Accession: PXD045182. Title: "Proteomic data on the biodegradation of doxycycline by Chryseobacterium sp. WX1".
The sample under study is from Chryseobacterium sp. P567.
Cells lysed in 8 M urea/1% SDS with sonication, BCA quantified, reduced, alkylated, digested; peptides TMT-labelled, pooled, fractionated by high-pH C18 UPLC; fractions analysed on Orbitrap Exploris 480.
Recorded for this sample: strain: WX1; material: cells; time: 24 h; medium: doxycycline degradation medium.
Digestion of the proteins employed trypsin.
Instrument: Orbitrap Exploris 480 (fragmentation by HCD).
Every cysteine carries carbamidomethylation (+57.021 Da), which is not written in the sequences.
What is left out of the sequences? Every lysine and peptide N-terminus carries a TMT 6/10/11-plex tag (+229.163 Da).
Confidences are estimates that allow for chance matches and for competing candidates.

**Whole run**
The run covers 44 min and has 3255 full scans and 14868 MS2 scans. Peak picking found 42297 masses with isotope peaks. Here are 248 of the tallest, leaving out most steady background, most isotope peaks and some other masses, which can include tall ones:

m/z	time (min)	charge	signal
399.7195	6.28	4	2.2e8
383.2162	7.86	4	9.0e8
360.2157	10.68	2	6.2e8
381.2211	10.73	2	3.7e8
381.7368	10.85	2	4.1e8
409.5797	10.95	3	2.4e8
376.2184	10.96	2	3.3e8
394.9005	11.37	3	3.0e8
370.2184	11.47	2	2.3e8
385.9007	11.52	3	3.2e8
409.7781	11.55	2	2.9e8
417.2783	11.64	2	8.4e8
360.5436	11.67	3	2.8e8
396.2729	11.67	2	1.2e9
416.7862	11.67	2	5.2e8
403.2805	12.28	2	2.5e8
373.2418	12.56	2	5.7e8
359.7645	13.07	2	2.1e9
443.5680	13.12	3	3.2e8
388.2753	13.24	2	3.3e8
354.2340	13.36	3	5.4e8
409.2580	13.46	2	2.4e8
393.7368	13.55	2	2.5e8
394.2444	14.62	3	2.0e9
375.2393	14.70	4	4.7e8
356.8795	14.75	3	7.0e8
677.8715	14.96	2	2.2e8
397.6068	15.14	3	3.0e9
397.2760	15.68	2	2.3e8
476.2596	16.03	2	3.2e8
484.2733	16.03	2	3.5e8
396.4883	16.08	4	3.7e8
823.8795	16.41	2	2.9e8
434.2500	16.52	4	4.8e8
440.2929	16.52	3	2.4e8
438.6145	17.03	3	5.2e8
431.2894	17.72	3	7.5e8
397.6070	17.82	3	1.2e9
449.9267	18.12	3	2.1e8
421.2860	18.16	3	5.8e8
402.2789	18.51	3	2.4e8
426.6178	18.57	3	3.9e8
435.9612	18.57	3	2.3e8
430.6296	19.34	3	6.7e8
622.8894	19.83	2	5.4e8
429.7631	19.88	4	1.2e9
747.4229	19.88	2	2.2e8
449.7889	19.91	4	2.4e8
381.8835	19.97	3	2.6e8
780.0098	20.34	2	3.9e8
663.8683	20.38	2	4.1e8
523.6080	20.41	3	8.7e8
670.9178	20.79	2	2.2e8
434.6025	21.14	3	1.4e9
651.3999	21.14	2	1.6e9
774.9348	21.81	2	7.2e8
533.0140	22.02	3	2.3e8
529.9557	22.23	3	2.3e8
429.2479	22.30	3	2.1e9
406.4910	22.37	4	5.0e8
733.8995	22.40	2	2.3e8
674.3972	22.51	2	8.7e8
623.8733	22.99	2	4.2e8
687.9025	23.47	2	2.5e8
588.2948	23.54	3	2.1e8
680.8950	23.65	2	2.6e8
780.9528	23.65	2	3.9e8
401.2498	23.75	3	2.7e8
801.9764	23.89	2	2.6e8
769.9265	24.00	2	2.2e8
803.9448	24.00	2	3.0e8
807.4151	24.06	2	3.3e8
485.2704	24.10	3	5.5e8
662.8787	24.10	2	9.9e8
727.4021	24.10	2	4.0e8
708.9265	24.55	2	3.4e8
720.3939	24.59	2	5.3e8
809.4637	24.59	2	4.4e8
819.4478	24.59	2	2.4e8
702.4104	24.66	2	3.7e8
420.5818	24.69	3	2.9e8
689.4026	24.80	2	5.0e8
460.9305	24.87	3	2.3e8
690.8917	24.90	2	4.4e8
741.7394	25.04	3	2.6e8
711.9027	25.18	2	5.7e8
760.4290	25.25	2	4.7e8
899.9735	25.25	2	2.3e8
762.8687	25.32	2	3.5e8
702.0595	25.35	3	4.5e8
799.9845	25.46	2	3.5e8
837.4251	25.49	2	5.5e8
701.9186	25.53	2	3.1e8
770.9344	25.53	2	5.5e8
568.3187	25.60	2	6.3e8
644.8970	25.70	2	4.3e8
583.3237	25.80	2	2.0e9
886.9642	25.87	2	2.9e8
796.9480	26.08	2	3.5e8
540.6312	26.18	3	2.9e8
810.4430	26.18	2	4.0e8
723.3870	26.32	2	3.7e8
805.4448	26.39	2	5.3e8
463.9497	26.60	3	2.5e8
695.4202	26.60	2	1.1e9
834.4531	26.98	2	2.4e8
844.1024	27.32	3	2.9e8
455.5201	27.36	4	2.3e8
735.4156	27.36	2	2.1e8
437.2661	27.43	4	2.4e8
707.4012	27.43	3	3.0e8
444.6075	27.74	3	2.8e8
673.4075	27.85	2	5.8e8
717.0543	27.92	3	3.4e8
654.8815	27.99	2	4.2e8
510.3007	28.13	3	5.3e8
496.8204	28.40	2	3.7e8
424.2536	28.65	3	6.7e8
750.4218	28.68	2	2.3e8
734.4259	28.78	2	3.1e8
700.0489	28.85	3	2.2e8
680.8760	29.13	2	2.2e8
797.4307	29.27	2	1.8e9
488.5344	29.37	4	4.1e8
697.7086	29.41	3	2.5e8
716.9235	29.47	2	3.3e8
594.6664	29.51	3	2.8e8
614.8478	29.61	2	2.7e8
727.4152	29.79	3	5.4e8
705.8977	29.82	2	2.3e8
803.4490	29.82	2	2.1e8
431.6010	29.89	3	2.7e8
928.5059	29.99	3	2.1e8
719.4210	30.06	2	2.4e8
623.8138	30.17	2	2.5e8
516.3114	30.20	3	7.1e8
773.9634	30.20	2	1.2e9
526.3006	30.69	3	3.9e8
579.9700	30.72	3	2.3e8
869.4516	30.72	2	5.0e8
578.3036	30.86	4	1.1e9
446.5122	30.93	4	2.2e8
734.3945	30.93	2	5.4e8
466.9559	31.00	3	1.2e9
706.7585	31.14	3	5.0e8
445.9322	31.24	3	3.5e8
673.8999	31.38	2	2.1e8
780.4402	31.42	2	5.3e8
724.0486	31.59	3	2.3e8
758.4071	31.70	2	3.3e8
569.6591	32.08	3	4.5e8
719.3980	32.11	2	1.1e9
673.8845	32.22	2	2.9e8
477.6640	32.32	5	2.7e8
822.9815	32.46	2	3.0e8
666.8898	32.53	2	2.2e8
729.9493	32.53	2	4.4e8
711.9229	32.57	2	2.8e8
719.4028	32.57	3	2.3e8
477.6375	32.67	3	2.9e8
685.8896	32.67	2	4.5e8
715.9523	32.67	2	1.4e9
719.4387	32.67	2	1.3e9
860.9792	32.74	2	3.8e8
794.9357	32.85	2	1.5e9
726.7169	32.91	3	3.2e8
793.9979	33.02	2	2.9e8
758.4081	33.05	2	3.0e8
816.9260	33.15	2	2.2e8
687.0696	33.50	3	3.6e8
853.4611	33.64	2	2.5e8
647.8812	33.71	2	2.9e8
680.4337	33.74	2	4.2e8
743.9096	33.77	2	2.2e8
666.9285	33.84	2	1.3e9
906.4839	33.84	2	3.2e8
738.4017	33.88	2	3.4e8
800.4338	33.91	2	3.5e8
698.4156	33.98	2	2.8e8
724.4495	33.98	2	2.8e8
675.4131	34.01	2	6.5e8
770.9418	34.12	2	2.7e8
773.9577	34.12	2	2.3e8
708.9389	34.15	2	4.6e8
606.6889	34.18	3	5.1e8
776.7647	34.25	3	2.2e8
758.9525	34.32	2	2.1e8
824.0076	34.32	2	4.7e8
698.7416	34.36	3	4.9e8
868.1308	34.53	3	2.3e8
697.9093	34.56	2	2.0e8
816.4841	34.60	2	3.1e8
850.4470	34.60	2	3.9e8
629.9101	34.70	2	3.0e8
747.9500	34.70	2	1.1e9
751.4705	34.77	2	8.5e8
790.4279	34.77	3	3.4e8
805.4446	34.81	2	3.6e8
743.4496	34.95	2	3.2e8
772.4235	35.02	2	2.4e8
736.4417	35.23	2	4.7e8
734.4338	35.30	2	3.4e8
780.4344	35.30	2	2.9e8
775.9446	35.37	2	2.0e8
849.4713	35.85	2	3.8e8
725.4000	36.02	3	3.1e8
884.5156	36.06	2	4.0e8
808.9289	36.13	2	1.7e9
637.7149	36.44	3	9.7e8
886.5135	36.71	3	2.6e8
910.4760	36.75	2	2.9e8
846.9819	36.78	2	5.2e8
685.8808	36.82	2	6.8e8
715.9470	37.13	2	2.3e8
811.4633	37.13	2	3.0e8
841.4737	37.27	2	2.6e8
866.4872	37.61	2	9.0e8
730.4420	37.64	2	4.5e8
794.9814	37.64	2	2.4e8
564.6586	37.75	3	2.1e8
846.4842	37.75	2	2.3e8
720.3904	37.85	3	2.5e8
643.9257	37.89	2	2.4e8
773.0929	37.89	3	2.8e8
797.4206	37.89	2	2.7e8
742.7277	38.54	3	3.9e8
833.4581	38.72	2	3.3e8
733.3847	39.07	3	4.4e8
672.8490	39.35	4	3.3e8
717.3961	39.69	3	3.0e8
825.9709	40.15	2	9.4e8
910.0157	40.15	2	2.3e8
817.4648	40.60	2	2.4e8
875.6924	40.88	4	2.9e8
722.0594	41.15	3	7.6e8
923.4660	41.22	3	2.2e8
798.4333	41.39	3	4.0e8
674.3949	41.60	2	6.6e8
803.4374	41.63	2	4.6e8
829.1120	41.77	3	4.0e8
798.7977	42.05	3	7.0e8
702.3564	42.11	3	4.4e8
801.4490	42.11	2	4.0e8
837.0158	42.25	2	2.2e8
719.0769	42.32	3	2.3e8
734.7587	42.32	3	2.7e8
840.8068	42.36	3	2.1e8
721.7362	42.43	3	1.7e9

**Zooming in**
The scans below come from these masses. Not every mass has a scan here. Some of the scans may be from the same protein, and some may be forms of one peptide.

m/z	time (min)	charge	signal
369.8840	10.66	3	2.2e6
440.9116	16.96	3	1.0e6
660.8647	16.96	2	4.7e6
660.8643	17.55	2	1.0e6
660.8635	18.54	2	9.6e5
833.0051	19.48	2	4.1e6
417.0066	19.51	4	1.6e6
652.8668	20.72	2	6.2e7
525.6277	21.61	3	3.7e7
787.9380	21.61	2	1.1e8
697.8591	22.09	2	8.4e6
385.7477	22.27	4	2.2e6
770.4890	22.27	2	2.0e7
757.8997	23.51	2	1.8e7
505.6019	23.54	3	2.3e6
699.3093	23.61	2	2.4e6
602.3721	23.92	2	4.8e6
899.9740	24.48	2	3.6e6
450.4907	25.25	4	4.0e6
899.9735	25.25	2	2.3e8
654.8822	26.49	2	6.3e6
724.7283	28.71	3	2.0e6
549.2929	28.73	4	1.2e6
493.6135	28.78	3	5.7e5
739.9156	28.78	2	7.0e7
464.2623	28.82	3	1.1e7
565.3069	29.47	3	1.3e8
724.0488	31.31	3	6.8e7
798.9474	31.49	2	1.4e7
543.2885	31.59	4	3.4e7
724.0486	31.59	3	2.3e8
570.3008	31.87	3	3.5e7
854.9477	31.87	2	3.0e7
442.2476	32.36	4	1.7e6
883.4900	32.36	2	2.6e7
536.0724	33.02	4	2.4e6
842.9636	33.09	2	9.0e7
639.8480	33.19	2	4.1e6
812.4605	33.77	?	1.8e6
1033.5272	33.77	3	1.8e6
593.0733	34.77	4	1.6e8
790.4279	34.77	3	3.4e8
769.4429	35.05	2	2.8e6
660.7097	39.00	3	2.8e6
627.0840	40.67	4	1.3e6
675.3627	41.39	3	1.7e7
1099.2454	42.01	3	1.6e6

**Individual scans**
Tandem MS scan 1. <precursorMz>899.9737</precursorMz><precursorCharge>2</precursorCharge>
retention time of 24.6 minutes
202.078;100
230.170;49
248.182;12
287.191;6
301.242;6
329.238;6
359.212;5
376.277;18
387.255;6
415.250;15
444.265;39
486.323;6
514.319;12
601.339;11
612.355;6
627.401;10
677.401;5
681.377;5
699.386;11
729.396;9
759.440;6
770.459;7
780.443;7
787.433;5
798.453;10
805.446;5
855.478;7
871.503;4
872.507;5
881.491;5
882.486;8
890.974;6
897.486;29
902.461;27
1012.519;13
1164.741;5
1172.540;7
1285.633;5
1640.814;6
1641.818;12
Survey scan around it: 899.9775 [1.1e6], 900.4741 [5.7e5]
Fragment ions:
230.170 cleaved tag
287.191 b1
376.277 y1
387.255 a2
415.250 b2
486.323 a3
514.319 b3
627.401 b4
677.401 y4
759.440 a5
787.433 b5
890.974 parent-H2O(2+)
897.486 y6
902.461 b6
1012.519 y7
1172.540 y8
1285.633 y9
Assignment: GQVLCDGYATEK
Match confidence: 0.99

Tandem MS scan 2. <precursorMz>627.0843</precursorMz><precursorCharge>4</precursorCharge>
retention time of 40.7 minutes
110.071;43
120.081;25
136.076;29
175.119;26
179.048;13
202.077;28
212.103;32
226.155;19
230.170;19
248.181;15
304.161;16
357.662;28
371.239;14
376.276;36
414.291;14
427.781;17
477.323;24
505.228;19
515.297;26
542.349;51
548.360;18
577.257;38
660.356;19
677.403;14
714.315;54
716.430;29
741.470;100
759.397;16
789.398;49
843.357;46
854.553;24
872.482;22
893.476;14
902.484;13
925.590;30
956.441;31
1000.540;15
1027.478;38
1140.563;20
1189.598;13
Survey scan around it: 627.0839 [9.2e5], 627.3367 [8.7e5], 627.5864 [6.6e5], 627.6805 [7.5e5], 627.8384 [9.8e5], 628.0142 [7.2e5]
Fragment ions:
230.170 cleaved tag
376.276 y1
477.323 y2
548.360 y3
660.356 b4
677.403 y4
789.398 b5
893.476 y6
902.484 b6
1189.598 b9
Assignment: LGMEELTADIPNVSEEATK
Match confidence: 0.99

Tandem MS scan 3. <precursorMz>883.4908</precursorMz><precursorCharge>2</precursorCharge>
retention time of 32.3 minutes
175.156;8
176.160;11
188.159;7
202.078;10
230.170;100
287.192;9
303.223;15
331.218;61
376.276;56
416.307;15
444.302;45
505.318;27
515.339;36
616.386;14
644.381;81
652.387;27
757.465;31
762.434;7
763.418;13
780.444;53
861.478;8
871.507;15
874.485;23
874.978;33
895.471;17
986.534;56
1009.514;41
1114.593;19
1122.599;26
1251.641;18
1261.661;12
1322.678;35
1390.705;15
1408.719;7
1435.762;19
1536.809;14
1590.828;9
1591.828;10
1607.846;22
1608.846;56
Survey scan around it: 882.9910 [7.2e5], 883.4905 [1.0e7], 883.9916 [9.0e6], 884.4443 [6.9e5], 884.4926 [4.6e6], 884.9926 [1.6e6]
Fragment ions:
230.170 cleaved tag
303.223 a1
331.218 b1
376.276 y1
416.307 a2
444.302 b2
505.318 y2
515.339 b3
616.386 a4
644.381 b4
652.387 y3
757.465 b5
762.434 y4-H2O
763.418 y4-NH3
780.444 y4
871.507 b6
874.485 parent-H2O(2+)
874.978 parent-NH3(2+)
895.471 y5
986.534 b7
1009.514 y6
1114.593 b8
1122.599 y7
1251.641 y8
1261.661 b9
1322.678 y9
1390.705 b10
1435.762 y10
Assignment: TIAEINDQFEK
Match confidence: 0.99

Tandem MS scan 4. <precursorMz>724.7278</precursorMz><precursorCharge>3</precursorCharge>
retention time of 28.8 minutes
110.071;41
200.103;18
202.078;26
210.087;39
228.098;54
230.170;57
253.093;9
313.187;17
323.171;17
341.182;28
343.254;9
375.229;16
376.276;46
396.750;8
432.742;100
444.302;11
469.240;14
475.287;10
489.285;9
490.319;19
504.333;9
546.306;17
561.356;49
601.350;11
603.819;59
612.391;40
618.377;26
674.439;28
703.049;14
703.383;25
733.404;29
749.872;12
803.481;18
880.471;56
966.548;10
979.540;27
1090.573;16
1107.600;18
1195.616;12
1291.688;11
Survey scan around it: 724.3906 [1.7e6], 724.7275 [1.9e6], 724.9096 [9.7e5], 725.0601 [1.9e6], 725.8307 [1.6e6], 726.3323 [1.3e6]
Fragment ions:
110.071 imm(H)
230.170 cleaved tag
253.093 int HD
343.254 b1
375.229 b5(2+)
376.276 y1
432.742 b6(2+)
444.302 b2
489.285 b7(2+)
504.333 y2
546.306 b8(2+)
561.356 y3
603.819 b9(2+)
612.391 b4
674.439 y4
749.872 b11(2+)
803.481 y5
966.548 y6
1195.616 y8
Assignment: ITPAHDINDYEIGQK
Match confidence: 0.99

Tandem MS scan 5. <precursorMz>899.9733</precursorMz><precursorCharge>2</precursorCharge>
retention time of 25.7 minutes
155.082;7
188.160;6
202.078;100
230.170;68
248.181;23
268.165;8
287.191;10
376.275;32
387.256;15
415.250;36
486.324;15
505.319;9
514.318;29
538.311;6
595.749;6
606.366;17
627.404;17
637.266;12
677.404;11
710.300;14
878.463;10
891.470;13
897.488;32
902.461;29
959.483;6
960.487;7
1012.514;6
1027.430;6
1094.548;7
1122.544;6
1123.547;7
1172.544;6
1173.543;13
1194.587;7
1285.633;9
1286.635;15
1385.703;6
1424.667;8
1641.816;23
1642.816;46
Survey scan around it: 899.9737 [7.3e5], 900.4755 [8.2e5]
The same precursor as scan 1. Recurring here: that scan's b4, b6, y1, y4, y6, y7, y8 and y9.
Fragment ions:
230.170 cleaved tag
287.191 b1
376.275 y1
387.256 a2
415.250 b2
486.324 a3
505.319 y2
514.318 b3
606.366 y3
627.404 b4
677.404 y4
897.488 y6
902.461 b6
959.483 b7
960.487 b7 iso1
1012.514 y7
1094.548 a8
1122.544 b8
1123.547 b8 iso1
1172.544 y8
1285.633 y9
1286.635 y9 iso1
Assignment: GQVLCDGYATEK
Match confidence: 0.99

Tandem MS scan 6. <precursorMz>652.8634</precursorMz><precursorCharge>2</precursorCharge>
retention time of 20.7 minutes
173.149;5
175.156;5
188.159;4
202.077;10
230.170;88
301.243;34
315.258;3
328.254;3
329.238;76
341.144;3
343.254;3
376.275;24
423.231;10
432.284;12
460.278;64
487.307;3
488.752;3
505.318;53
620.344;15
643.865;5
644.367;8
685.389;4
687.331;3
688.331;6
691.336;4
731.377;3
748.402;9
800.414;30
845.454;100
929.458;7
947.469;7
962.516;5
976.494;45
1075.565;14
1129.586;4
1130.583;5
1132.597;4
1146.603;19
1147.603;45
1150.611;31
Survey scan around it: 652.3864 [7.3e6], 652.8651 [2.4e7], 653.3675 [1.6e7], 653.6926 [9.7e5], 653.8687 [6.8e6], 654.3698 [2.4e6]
Fragment ions:
230.170 cleaved tag
301.243 a1
329.238 b1
341.144 int PQD
376.275 y1
423.231 y5(2+)
432.284 a2
460.278 b2
487.307 y2-H2O
488.752 y6(2+)
505.318 y2
620.344 y3
643.865 parent-H2O(2+)
685.389 b4
731.377 y4-NH3
748.402 y4
800.414 b5
845.454 y5
929.458 b6
976.494 y6
Assignment: VMPQDEK
Match confidence: 0.90

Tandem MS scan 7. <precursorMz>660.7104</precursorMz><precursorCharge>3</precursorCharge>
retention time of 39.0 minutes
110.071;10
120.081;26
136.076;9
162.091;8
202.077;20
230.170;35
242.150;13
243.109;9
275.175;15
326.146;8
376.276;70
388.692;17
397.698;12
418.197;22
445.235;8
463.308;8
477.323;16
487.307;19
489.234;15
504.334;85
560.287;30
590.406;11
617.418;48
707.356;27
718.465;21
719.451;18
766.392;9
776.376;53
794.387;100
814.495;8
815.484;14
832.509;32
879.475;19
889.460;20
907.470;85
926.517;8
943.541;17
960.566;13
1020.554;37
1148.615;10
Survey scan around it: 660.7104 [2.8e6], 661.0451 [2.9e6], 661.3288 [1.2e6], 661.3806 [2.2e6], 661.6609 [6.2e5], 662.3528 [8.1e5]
Fragment ions:
120.081 imm(F)
230.170 cleaved tag
242.150 int IQ
243.109 int QN
376.276 y1
487.307 y2-NH3
504.334 y2
560.287 b3
617.418 y3
707.356 b4
718.465 y4
766.392 a5
776.376 b5-H2O
794.387 b5
814.495 y5-H2O
815.484 y5-NH3
832.509 y5
879.475 a6
889.460 b6-H2O
907.470 b6
943.541 y6-NH3
960.566 y6
1020.554 b7
1148.615 b8
Assignment: SNEFSIIQNTLQK
Match confidence: 0.99

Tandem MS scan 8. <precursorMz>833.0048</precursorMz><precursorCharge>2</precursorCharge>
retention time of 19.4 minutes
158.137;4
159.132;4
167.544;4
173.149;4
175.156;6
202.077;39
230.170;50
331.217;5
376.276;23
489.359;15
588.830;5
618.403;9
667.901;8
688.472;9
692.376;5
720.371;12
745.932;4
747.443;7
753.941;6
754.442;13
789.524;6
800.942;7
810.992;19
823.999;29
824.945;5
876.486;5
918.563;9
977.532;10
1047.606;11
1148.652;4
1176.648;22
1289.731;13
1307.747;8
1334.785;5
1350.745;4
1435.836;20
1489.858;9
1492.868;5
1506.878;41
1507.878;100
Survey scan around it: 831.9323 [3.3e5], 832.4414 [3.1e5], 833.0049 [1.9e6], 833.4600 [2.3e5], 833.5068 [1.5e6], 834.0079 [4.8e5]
Fragment ions:
230.170 cleaved tag
331.217 b1
376.276 y1
489.359 y2
588.830 b6(2+)
618.403 y3
667.901 y7(2+)
688.472 b2
747.443 y4
789.524 b3
823.999 parent-H2O(2+)
876.486 y5
918.563 b4
977.532 y6
1047.606 b5
1148.652 a6
1176.648 b6
1289.731 b7
1334.785 y7
Assignment: TKTEEELK
Match confidence: 0.99

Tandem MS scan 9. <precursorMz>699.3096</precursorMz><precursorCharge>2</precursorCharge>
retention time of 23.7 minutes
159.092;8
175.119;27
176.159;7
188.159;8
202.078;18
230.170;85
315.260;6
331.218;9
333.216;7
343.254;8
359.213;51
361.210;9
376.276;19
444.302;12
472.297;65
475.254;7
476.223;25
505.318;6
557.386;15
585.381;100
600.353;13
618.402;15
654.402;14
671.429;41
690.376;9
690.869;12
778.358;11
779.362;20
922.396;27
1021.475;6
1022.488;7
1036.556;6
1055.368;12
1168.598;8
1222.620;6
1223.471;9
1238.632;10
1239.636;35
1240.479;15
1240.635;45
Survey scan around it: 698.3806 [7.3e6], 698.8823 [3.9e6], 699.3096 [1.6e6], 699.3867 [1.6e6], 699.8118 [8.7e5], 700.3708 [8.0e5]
Fragment ions:
159.092 imm(W)
175.119 y1
230.170 cleaved tag
315.260 a1
343.254 b1
476.223 y3
922.396 b6
1055.368 y8
Assignment: LGCSCDWDR
Match confidence: 0.90

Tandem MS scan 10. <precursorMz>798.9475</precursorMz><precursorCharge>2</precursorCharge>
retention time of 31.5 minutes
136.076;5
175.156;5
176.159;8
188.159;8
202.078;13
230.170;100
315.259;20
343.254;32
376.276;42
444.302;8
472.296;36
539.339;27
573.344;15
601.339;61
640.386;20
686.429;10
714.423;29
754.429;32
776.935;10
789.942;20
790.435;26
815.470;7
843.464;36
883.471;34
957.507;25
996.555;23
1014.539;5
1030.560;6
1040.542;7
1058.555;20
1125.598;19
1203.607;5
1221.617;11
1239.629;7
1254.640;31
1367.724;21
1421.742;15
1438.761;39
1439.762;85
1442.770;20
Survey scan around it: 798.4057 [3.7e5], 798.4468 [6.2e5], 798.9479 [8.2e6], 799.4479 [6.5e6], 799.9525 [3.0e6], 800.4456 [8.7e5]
Fragment ions:
136.076 imm(Y)
230.170 cleaved tag
315.259 a1
343.254 b1
376.276 y1
444.302 a2
472.296 b2
539.339 y2
573.344 a3
601.339 b3
640.386 y3
686.429 a4
714.423 b4
754.429 y4
789.942 parent-H2O(2+)
790.435 parent-NH3(2+)
815.470 a5
843.464 b5
883.471 y5
957.507 b6
996.555 y6
1030.560 a7
1040.542 b7-H2O
1058.555 b7
1125.598 y7
1203.607 b8-H2O
1221.617 b8
1254.640 y8
Assignment: LEEIENTYK
Match confidence: 0.99

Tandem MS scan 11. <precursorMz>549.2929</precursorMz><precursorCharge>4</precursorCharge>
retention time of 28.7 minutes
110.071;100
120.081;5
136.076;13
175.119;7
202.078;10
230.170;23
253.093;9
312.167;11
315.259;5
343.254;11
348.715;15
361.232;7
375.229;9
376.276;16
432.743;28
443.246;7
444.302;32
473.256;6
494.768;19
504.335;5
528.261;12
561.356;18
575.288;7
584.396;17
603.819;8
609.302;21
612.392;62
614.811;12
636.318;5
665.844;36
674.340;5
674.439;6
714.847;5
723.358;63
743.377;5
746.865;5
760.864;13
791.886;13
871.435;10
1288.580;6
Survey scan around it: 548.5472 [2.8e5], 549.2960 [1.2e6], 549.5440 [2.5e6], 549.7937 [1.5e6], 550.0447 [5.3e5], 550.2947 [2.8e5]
Compared with scan 4, the neutral mass is about 21.98 Da heavier. Shared peaks include scan 4's b4, b5(2+), b6(2+), b9(2+), y1, y2, y3 and y4. Moved by the same mass, divided by the ion's charge: scan 4's b11(2+) to 760.864.
Fragment ions:
110.071 imm(H)
136.076 imm(Y)
230.170 cleaved tag
253.093 int HD
315.259 a1
343.254 b1
375.229 b5(2+)
376.276 y1
432.743 b6(2+)
444.302 b2
494.768 y6(2+)
504.335 y2
528.261 y11(3+)
561.356 y3
584.396 a4
603.819 b9(2+)
609.302 y8(2+)
612.392 b4
665.844 y9(2+)
674.439 y4
714.847 y10-NH3(2+)
723.358 y10(2+)
760.864 b11(2+)
791.886 y11(2+)
Assignment: ITPAHDINDYEIGQK with a sodium ion in place of a proton (+21.982 Da); the site is not settled
Match confidence: 0.90

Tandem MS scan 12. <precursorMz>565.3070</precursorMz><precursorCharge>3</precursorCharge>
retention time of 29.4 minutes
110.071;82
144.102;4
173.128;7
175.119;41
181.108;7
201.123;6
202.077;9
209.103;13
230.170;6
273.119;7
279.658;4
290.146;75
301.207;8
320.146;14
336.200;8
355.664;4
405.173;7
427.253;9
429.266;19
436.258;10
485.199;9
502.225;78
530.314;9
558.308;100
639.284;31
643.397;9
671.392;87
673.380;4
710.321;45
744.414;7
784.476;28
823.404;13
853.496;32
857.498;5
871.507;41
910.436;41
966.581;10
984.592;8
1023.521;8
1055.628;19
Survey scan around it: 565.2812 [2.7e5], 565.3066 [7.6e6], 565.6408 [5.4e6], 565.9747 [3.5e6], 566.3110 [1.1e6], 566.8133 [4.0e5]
Fragment ions:
110.071 imm(H)
173.128 int IS-CO
175.119 y1
181.108 int AH-CO
201.123 int IS
209.103 int AH
230.170 cleaved tag
273.119 y2-NH3
290.146 y2
301.207 b1
320.146 y5(2+)
355.664 y6(2+)
405.173 y3
429.266 b2
485.199 y4-NH3
502.225 y4
530.314 a3
558.308 b3
639.284 y5
643.397 a4
671.392 b4
710.321 y6
784.476 b5
823.404 y7
853.496 b6-H2O
871.507 b6
910.436 y8
966.581 b7-H2O
984.592 b7
1023.521 y9
1055.628 b8
Assignment: AQELISIAHPDDR
Match confidence: 0.99

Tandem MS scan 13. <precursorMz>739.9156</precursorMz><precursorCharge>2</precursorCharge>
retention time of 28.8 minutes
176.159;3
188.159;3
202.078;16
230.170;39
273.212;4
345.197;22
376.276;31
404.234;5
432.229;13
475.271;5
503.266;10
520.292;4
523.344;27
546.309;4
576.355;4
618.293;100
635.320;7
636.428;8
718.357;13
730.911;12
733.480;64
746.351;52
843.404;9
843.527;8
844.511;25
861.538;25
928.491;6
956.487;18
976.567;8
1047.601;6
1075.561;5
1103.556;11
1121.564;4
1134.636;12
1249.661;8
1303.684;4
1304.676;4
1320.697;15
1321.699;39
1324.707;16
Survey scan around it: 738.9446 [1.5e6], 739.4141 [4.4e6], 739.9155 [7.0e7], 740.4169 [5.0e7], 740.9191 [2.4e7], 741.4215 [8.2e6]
Fragment ions:
230.170 cleaved tag
345.197 b1
376.276 y1
404.234 a2
432.229 b2
475.271 a3
503.266 b3
523.344 y2
618.293 b4
636.428 y3
718.357 a5
730.911 parent-H2O(2+)
733.480 y4
746.351 b5
843.404 b6
844.511 y5-NH3
861.538 y5
928.491 a7
956.487 b7
976.567 y6
1047.601 y7
1075.561 a8
1103.556 b8
1134.636 y8
Assignment: DSAN[Deamidated]QPLFK
Match confidence: 0.99

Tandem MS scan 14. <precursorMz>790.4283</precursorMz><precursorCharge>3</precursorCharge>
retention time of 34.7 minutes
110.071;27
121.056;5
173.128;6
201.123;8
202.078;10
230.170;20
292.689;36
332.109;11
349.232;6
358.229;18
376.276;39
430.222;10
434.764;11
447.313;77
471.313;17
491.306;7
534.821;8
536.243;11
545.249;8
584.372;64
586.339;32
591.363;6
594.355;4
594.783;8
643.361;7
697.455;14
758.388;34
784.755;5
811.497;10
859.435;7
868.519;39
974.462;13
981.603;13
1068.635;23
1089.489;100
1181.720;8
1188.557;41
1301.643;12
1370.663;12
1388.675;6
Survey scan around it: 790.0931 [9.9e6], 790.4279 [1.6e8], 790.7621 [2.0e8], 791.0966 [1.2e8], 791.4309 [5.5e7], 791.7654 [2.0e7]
Fragment ions:
110.071 imm(H)
173.128 int LS-CO
201.123 int LS
230.170 cleaved tag
292.689 y3(2+)
332.109 int DTD
349.232 y4(2+)
358.229 b1
376.276 y1
434.764 y6(2+)
447.313 y2
471.313 b2
491.306 y7(2+)
534.821 y8(2+)
584.372 y3
586.339 b3
591.363 y9(2+)
643.361 b4
697.455 y4
758.388 b5
784.755 parent-NH3(3+)
811.497 y5
859.435 b6
868.519 y6
974.462 b7
981.603 y7
1068.635 y8
1089.489 b8
1181.720 y9
1188.557 b9
1301.643 b10
1370.663 b11-H2O
1388.675 b11
Assignment: QIDGDTDDVLSLGNLHAK
Match confidence: 0.99

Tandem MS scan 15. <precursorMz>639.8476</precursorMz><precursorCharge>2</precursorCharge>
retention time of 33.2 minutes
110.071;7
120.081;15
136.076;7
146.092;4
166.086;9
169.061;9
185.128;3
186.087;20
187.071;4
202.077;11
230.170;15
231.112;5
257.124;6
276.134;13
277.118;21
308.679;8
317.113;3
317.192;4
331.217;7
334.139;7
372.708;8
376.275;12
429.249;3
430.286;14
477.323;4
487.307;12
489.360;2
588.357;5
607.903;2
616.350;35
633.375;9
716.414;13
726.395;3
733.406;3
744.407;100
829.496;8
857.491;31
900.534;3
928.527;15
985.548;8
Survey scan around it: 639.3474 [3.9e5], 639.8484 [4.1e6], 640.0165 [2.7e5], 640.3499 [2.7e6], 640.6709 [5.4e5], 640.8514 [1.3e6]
Fragment ions:
120.081 imm(F)
166.086 y1
169.061 int GE-H2O
185.128 int LA
186.087 int GQ
187.071 int GE
230.170 cleaved tag
257.124 int AGQ
276.134 y2-H2O
277.118 y2-NH3
331.217 b1
334.139 y3-NH3
430.286 b2
487.307 b3
588.357 a4
616.350 b4
716.414 a5
726.395 b5-H2O
744.407 b5
829.496 a6
857.491 b6
900.534 a7
928.527 b7
985.548 b8
Assignment: TVGEQLAGQF
Match confidence: 0.99

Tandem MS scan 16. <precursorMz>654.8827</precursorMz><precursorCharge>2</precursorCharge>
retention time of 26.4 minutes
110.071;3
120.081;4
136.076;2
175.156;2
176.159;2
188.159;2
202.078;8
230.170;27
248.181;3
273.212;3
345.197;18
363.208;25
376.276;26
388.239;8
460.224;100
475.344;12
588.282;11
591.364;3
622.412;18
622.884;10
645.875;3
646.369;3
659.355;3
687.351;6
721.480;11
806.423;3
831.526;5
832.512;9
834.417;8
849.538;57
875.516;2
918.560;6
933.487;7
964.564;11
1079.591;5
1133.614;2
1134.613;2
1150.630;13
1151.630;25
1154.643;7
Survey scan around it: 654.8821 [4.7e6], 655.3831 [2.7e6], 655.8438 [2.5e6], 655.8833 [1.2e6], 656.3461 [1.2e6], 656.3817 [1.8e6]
Fragment ions:
120.081 imm(F)
230.170 cleaved tag
345.197 b1
376.276 y1
460.224 b2
475.344 y2
588.282 b3
622.412 y3
645.875 parent-H2O(2+)
646.369 parent-NH3(2+)
659.355 a4
687.351 b4
721.480 y4
806.423 a5
832.512 y5-NH3
834.417 b5
849.538 y5
933.487 b6
964.564 y6
Assignment: DN[Deamidated]QVFVK
Match confidence: 0.99

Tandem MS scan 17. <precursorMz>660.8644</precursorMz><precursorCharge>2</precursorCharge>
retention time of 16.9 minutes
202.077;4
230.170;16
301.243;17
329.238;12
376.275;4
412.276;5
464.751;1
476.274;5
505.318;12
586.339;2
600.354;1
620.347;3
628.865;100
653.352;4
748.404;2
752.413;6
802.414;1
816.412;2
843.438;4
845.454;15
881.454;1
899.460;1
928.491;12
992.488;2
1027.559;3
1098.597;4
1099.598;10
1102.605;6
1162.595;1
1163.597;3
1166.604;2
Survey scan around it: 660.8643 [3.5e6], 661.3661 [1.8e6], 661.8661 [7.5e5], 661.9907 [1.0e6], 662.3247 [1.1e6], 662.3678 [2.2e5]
Relative to scan 6, the neutral mass is about 16.00 Da heavier. Shared peaks include that scan's b1, y1, y2, y3, y4 and y5. Shifted by that mass: that scan's b2 to 476.274, b5 to 816.412, y6 to 992.488.
Fragment ions:
230.170 cleaved tag
301.243 a1
329.238 b1
376.275 y1
412.276 b2-CH4SO
476.274 b2
505.318 y2
620.347 y3
628.865 parent-CH4SO(2+)
748.404 y4
752.413 b5-CH4SO
816.412 b5
845.454 y5
881.454 b6-CH4SO
928.491 y6-CH4SO
992.488 y6
Assignment: VM[Oxidation]PQDEK
Match confidence: 0.98

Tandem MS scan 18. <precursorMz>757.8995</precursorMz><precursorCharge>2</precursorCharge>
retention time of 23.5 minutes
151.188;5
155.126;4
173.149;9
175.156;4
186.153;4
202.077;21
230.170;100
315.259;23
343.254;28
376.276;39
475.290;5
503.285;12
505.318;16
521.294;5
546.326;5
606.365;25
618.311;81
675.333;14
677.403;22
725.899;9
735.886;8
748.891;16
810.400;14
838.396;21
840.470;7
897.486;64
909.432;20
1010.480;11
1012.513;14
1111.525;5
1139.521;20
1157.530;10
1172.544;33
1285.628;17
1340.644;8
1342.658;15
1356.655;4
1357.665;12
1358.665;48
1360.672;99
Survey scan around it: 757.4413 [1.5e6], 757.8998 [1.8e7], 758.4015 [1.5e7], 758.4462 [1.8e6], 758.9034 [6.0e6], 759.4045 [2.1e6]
Relative to scan 5, this peptide measures about 284.15 Da lighter. Shared peaks include scan 5's y1, y2, y3, y4, y6, y7 and y8. Shifted by that mass: scan 5's b4 to 343.254 (b1 here), b6 to 618.311 (b3 here), b7 to 675.333 (b4 here), b8 to 838.396 (b5 here).
Fragment ions:
230.170 cleaved tag
315.259 a1
343.254 b1
376.276 y1
475.290 a2
503.285 b2
505.318 y2
606.365 y3
618.311 b3
675.333 b4
677.403 y4
748.891 parent-H2O(2+)
810.400 a5
838.396 b5
840.470 y5
897.486 y6
909.432 b6
1010.480 b7
1012.513 y7
1111.525 a8
1139.521 b8
1172.544 y8
Assignment: LCDGYATEK
Match confidence: 0.99

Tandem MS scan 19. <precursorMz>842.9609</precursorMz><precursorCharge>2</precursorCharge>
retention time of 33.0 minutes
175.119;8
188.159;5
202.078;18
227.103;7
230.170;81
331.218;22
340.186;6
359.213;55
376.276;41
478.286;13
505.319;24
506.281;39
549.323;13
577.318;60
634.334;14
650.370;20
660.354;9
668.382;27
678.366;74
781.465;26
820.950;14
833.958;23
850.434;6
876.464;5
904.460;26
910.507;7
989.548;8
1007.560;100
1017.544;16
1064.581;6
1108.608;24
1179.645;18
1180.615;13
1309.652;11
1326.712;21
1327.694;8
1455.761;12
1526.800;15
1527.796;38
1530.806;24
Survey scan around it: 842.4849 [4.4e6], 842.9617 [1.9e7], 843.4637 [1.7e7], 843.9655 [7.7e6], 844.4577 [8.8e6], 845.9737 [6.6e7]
Fragment ions:
227.103 int PE
230.170 cleaved tag
331.218 a1
340.186 int PEL
359.213 b1
376.276 y1
478.286 a2
505.319 y2
506.281 b2
549.323 a3
577.318 b3
650.370 y3-H2O
660.354 b4-H2O
668.382 y3
678.366 b4
781.465 y4
833.958 parent-H2O(2+)
876.464 a6
904.460 b6
910.507 y5
989.548 y6-H2O
1007.560 y6
1017.544 b7
1108.608 y7
1179.645 y8
1180.615 b8
1309.652 b9
1326.712 y9
Assignment: EFATPELYEK
Match confidence: 0.99

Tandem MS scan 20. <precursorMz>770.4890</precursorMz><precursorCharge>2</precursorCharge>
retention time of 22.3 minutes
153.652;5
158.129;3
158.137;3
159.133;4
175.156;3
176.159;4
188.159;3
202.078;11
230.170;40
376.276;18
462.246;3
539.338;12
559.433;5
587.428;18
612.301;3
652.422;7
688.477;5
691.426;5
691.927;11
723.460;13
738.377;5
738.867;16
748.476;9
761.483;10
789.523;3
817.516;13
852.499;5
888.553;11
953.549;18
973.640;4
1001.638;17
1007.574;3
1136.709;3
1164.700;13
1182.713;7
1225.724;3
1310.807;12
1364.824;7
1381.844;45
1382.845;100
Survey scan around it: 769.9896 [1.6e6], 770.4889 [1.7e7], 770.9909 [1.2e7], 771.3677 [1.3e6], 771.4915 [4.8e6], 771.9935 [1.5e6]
Fragment ions:
230.170 cleaved tag
376.276 y1
539.338 y2
559.433 a1
587.428 b1
652.422 y3
688.477 b2
723.460 y4
761.483 parent-H2O(2+)
789.523 a3
817.516 b3
852.499 y5
888.553 b4
953.549 y6
973.640 a5
1001.638 b5
1136.709 a6
1164.700 b6
Assignment: KTEALYK
Match confidence: 0.99

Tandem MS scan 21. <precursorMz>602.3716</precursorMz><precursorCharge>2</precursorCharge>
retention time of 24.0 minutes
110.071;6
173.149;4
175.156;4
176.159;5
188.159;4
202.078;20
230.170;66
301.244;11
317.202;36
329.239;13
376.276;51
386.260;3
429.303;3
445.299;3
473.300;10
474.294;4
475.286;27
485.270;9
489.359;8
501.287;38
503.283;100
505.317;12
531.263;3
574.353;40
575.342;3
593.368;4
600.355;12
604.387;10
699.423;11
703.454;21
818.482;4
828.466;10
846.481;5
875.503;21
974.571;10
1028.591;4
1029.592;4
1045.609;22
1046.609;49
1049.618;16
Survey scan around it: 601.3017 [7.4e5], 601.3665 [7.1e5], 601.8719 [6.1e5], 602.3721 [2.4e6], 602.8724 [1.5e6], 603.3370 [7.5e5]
Fragment ions:
230.170 cleaved tag
301.244 a1
329.239 b1
376.276 y1
386.260 b2
501.287 b3
505.317 y2
593.368 parent-H2O(2+)
600.355 b4
604.387 y3
699.423 b5
703.454 y4
818.482 y5
828.466 b6
875.503 y6
Assignment: VGDVVEK
Match confidence: 0.99

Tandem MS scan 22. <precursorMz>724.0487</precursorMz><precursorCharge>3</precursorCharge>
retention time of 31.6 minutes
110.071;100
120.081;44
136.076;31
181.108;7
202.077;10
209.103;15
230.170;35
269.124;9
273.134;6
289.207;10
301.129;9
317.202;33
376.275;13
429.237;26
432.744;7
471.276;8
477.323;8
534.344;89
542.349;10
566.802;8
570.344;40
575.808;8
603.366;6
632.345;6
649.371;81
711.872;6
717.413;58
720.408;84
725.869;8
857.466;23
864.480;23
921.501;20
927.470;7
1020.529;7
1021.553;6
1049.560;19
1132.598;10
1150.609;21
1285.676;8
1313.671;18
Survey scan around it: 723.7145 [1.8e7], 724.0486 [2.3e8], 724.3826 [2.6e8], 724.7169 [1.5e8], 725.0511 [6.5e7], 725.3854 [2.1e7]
Fragment ions:
110.071 imm(H)
120.081 imm(F)
136.076 imm(Y)
181.108 int HA-CO
209.103 int HA
230.170 cleaved tag
273.134 int YH-CO
289.207 a1
301.129 int YH
317.202 b1
376.275 y1
429.237 y6(2+)
471.276 b3
477.323 y2
534.344 y3
542.349 a4
570.344 b4
632.345 y4-NH3
649.371 y4
717.413 b5
720.408 y5
725.869 b11(2+)
857.466 y6
864.480 b6
921.501 b7
927.470 y15(2+)
1020.529 y7
1049.560 b8
1132.598 b9-H2O
1150.609 b9
1285.676 a10
1313.671 b10
Assignment: SPGVFFGQTYHAN[Deamidated]GTK
Match confidence: 0.99

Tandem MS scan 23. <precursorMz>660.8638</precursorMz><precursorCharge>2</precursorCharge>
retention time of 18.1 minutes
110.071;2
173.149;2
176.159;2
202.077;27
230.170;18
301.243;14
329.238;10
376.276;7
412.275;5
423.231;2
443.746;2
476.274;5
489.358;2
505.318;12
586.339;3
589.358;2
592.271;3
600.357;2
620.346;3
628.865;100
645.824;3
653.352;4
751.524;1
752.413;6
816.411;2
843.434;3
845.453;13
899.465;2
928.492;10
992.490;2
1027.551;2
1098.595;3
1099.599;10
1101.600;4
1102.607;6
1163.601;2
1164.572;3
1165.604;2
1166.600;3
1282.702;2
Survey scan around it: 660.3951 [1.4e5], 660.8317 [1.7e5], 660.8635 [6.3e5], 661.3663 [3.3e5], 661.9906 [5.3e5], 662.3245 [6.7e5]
The same precursor as scan 17. The peaks in common include scan 17's b1, b2, b5, y1, y2, y3, y5 and y6.
Fragment ions:
230.170 cleaved tag
301.243 a1
329.238 b1
376.276 y1
412.275 b2-CH4SO
423.231 y5(2+)
476.274 b2
505.318 y2
620.346 y3
628.865 parent-CH4SO(2+)
752.413 b5-CH4SO
816.411 b5
845.453 y5
928.492 y6-CH4SO
992.490 y6
Assignment: VM[Oxidation]PQDEK
Match confidence: 0.80

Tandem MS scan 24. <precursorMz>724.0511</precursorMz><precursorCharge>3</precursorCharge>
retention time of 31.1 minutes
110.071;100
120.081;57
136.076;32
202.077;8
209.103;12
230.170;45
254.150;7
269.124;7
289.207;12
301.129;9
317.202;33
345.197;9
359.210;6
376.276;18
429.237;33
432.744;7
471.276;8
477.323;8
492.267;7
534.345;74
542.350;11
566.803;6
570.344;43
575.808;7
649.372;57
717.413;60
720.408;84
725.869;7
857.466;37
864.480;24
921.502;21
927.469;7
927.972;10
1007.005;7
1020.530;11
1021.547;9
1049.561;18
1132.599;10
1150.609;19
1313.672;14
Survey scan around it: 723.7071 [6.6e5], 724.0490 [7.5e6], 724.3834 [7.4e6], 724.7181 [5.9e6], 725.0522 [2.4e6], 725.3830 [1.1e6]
The same precursor as scan 22. Recurring here: that scan's y2, y3, y4, y5, y6, y6(2+), y7 and y15(2+).
Fragment ions:
110.071 imm(H)
120.081 imm(F)
136.076 imm(Y)
209.103 int HA
230.170 cleaved tag
254.150 int PGV
289.207 a1
301.129 int YH
317.202 b1
376.276 y1
429.237 y6(2+)
471.276 b3
477.323 y2
534.345 y3
542.350 a4
570.344 b4
649.372 y4
717.413 b5
720.408 y5
725.869 b11(2+)
857.466 y6
864.480 b6
921.502 b7
927.469 y15(2+)
927.972 y15(2+) iso1
1020.530 y7
1049.561 b8
1132.599 b9-H2O
1150.609 b9
1313.672 b10
Assignment: SPGVFFGQTYHAN[Deamidated]GTK
Match confidence: 0.99

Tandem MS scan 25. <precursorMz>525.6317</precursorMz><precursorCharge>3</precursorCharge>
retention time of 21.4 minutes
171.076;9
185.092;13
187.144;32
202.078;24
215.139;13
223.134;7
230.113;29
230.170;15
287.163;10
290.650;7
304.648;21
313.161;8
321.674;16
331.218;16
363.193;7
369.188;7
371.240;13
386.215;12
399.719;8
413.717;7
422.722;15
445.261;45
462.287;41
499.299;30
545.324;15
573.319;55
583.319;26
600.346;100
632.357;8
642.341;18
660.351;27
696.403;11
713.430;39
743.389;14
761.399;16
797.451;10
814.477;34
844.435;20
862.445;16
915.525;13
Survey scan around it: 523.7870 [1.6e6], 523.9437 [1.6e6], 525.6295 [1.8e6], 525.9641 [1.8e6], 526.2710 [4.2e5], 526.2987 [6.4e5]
Fragment ions:
187.144 int TI-CO
215.139 int TI
230.113 y2
230.170 cleaved tag
331.218 b1
369.188 y3-NH3
371.240 int TLR
386.215 y3
445.261 b2
499.299 y4
545.324 a3
573.319 b3
583.319 y5-NH3
600.346 y5
632.357 a4
642.341 b4-H2O
660.351 b4
696.403 y6-NH3
713.430 y6
743.389 b5-H2O
761.399 b5
797.451 y7-NH3
814.477 y7
844.435 b6-H2O
862.445 b6
915.525 y8
Assignment: TNQSTTITLRPN
Match confidence: 0.90

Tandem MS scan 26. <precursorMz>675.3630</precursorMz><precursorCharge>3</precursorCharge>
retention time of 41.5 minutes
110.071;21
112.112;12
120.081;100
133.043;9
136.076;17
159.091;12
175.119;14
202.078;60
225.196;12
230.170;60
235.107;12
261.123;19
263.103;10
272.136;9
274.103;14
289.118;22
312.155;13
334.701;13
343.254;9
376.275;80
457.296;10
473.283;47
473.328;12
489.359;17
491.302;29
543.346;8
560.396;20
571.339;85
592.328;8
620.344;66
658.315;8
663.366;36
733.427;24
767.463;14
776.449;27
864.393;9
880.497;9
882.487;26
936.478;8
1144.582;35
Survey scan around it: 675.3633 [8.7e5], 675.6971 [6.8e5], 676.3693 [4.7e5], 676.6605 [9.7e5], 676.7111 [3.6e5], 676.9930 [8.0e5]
Fragment ions:
120.081 imm(F)
230.170 cleaved tag
235.107 int DF-CO
263.103 int DF
312.155 int PVD
343.254 b1
376.275 y1
457.296 b2
491.302 y2
543.346 a3
571.339 b3
620.344 y3
733.427 y4
767.463 b5
880.497 y5
882.487 b6
1144.582 b8
Assignment: INNPVDFDFIEDK
Match confidence: 0.75
Also possible: INNPVDFDFIDEK 0.25
More than one sequence is compatible with the scan.

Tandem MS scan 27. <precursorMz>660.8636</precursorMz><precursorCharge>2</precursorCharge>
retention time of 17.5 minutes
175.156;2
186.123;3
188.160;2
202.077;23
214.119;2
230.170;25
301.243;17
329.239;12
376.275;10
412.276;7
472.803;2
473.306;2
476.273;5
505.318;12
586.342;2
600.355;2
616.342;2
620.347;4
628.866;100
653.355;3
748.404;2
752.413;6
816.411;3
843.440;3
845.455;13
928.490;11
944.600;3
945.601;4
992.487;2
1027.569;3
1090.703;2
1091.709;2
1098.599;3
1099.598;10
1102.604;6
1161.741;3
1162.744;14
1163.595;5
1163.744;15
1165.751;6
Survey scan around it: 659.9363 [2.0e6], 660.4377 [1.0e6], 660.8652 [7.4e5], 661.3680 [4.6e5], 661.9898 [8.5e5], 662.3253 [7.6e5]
The same precursor as scan 17. Recurring here: scan 17's b2, b5, y1, y2, y3, y4, y5 and y6.
Fragment ions:
230.170 cleaved tag
301.243 a1
329.239 b1
376.275 y1
412.276 b2-CH4SO
476.273 b2
505.318 y2
620.347 y3
628.866 parent-CH4SO(2+)
748.404 y4
752.413 b5-CH4SO
816.411 b5
845.455 y5
928.490 y6-CH4SO
992.487 y6
Assignment: VM[Oxidation]PQDEK
Match confidence: 0.95

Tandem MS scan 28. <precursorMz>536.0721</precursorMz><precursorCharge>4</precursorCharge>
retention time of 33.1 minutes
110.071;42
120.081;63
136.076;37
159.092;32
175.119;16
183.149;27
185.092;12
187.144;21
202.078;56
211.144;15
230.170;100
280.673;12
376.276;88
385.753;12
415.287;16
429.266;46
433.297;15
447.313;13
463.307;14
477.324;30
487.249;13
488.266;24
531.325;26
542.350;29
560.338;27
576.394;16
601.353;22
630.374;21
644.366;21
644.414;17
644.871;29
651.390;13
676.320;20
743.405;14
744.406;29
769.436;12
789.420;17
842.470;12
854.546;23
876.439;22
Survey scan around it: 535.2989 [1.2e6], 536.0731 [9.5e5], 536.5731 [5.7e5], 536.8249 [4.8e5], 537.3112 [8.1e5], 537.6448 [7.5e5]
Fragment ions: none
Assignment: unidentified

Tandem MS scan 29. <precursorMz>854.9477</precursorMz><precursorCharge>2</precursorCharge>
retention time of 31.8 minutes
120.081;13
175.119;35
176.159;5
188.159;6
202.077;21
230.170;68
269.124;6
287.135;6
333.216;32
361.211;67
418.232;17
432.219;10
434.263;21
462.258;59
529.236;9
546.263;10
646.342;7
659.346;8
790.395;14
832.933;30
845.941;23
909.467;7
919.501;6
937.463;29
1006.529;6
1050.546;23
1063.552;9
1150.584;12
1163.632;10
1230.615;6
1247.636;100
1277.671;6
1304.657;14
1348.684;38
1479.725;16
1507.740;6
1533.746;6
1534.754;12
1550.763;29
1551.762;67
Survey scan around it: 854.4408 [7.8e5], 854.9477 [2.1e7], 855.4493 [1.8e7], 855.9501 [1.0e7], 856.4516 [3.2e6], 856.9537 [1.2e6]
Fragment ions:
120.081 imm(F)
175.119 y1
230.170 cleaved tag
287.135 y2-NH3
333.216 a1
361.211 b1
432.219 y4
434.263 a2
462.258 b2
529.236 y5-NH3
546.263 y5
646.342 b4
659.346 y6
790.395 b6
845.941 parent-H2O(2+)
909.467 a7
919.501 y8
937.463 b7
1006.529 y9
1050.546 b8
1063.552 y10
1150.584 y11
1163.632 b9
1230.615 y12-NH3
1247.636 y12
1277.671 b10
1348.684 y13
Assignment: MTPSGSFIINGAER
Match confidence: 0.99

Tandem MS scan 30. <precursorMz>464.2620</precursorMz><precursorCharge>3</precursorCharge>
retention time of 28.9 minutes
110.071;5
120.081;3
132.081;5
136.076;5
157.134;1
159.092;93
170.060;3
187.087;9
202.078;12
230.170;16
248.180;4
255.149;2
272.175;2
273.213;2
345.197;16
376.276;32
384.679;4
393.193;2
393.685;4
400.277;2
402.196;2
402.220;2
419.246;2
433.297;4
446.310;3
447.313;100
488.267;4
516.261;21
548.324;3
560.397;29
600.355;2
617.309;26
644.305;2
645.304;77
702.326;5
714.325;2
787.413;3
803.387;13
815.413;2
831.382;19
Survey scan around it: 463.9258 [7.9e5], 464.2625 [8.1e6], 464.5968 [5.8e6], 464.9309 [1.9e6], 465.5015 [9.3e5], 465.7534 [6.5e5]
Fragment ions:
159.092 imm(W)
230.170 cleaved tag
273.213 a1
376.276 y1
560.397 y3
617.309 a4
645.304 b4
803.387 a5
831.382 b5
Assignment: ANDDWAIK
Match confidence: 0.65
Also possible: ANDDWIAK 0.05
The peaks leave doubt about the order of one residue pair.

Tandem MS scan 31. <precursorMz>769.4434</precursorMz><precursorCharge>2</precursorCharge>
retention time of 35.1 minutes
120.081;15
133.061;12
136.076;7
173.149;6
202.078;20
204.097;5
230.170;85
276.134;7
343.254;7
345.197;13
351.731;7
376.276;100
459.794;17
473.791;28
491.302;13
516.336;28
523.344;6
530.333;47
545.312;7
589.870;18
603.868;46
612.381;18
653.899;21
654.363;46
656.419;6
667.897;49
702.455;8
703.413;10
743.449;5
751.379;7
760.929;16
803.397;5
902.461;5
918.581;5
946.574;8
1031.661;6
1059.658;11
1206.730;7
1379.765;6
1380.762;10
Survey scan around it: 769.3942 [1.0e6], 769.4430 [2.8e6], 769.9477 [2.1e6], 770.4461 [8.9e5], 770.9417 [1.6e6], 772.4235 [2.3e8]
Fragment ions:
120.081 imm(F)
230.170 cleaved tag
343.254 b1
376.276 y1
523.344 y2
545.312 b3
760.929 parent-NH3(2+)
803.397 b5
902.461 b6
Assignment: ISDEEVIFK
Match confidence: 0.99

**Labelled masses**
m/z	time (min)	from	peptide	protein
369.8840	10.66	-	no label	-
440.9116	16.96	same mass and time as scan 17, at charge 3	VM[Oxidation]PQDEK	a variant or close relative of Carboxypeptidase Q (A0A0N1KT01)
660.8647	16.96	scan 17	VM[Oxidation]PQDEK	a variant or close relative of Carboxypeptidase Q (A0A0N1KT01)
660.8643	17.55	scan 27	VM[Oxidation]PQDEK	a variant or close relative of Carboxypeptidase Q (A0A0N1KT01)
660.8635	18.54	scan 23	VM[Oxidation]PQDEK (uncertain)	a variant or close relative of Carboxypeptidase Q (A0A0N1KT01), if the peptide is right
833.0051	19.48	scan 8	TKTEEELK	a variant or close relative of valS
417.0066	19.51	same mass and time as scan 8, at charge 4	TKTEEELK	a variant or close relative of valS
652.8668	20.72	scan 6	VMPQDEK	a variant or close relative of Carboxypeptidase Q (A0A0N1KT01)
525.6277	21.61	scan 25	TNQSTTITLRPN	rpoB
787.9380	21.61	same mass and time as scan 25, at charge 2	TNQSTTITLRPN	rpoB
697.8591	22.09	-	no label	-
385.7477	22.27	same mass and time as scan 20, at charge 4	KTEALYK	rpoB
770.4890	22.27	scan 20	KTEALYK	rpoB
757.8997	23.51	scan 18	LCDGYATEK	rpoB
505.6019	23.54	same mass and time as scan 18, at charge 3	LCDGYATEK	rpoB
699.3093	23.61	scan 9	LGCSCDWDR	valS
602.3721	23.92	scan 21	VGDVVEK	rpoB
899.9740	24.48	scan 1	GQVLCDGYATEK	rpoB
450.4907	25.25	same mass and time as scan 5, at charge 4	GQVLCDGYATEK	rpoB
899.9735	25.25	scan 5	GQVLCDGYATEK	rpoB
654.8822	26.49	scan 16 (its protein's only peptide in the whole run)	DN[Deamidated]QVFVK	NifU family protein (A0A0N1KRZ3) (rests on one peptide)
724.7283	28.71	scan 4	ITPAHDINDYEIGQK	valS
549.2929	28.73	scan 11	ITPAHDINDYEIGQK + a sodium ion in place of a proton (+21.982 Da) (site open)	valS
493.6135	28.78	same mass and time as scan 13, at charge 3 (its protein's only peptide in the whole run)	DSAN[Deamidated]QPLFK	DUF5103 domain-containing protein (A0A411DK97) (rests on one peptide)
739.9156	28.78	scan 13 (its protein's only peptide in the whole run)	DSAN[Deamidated]QPLFK	DUF5103 domain-containing protein (A0A411DK97) (rests on one peptide)
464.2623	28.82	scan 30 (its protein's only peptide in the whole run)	ANDDWAIK (uncertain)	SusE outer membrane protein domain-containing protein (A0A411DLY6), if the peptide is right (rests on one peptide)
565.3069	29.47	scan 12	AQELISIAHPDDR	Acetyl-CoA hydrolase/transferase family protein (A0A411DQA6)
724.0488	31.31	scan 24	SPGVFFGQTYHAN[Deamidated]GTK	rpoB
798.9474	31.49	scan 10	LEEIENTYK	rpoB
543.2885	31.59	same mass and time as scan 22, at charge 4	SPGVFFGQTYHAN[Deamidated]GTK	rpoB
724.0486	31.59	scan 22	SPGVFFGQTYHAN[Deamidated]GTK	rpoB
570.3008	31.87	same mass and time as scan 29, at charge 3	MTPSGSFIINGAER	rpoB
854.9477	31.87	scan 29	MTPSGSFIINGAER	rpoB
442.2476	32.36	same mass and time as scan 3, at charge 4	TIAEINDQFEK	valS
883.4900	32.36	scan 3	TIAEINDQFEK	valS
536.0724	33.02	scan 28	no label	-
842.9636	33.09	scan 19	EFATPELYEK	Carboxypeptidase Q (A0A0N1KT01)
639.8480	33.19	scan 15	TVGEQLAGQF	rpoB
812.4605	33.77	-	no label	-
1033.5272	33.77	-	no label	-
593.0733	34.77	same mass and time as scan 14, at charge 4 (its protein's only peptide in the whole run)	QIDGDTDDVLSLGNLHAK	Transketolase (A0A0N0IV37) (rests on one peptide)
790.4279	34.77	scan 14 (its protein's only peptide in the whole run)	QIDGDTDDVLSLGNLHAK	Transketolase (A0A0N0IV37) (rests on one peptide)
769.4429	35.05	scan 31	ISDEEVIFK	valS
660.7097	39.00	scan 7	SNEFSIIQNTLQK	rpoB
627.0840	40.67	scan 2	LGMEELTADIPNVSEEATK	rpoB
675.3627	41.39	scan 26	INNPVDFDFIEDK (uncertain)	Glycosyltransferase (A0A411DQD9), if the peptide is right
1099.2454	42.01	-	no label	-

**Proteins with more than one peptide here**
- Scans 1, 2, 5, 7, 10, 15, 18, 20, 21, 22, 24, 25 and 29: 11 peptides of DNA-directed RNA polymerase subunit beta (rpoB, A0A1Z3W4T4, Chryseobacterium indologenes). These scans cover residues 50-56, 132-145, 154-169, 304-316, 418-427, 727-738, 741-759, 813-831 and 919-927 of its 1273 residues.
- Scans 3, 4, 8, 9, 11 and 31: 5 peptides of Valine--tRNA ligase (valS, A0A411DJU5, Chryseobacterium indologenes) or of its close relatives.
- Scans 6, 17, 19 and 27: 2 peptides of Carboxypeptidase Q (AOB46_00225, A0A0N1KT01, Chryseobacterium indologenes) or of its close relatives. Scan 23 may belong here too.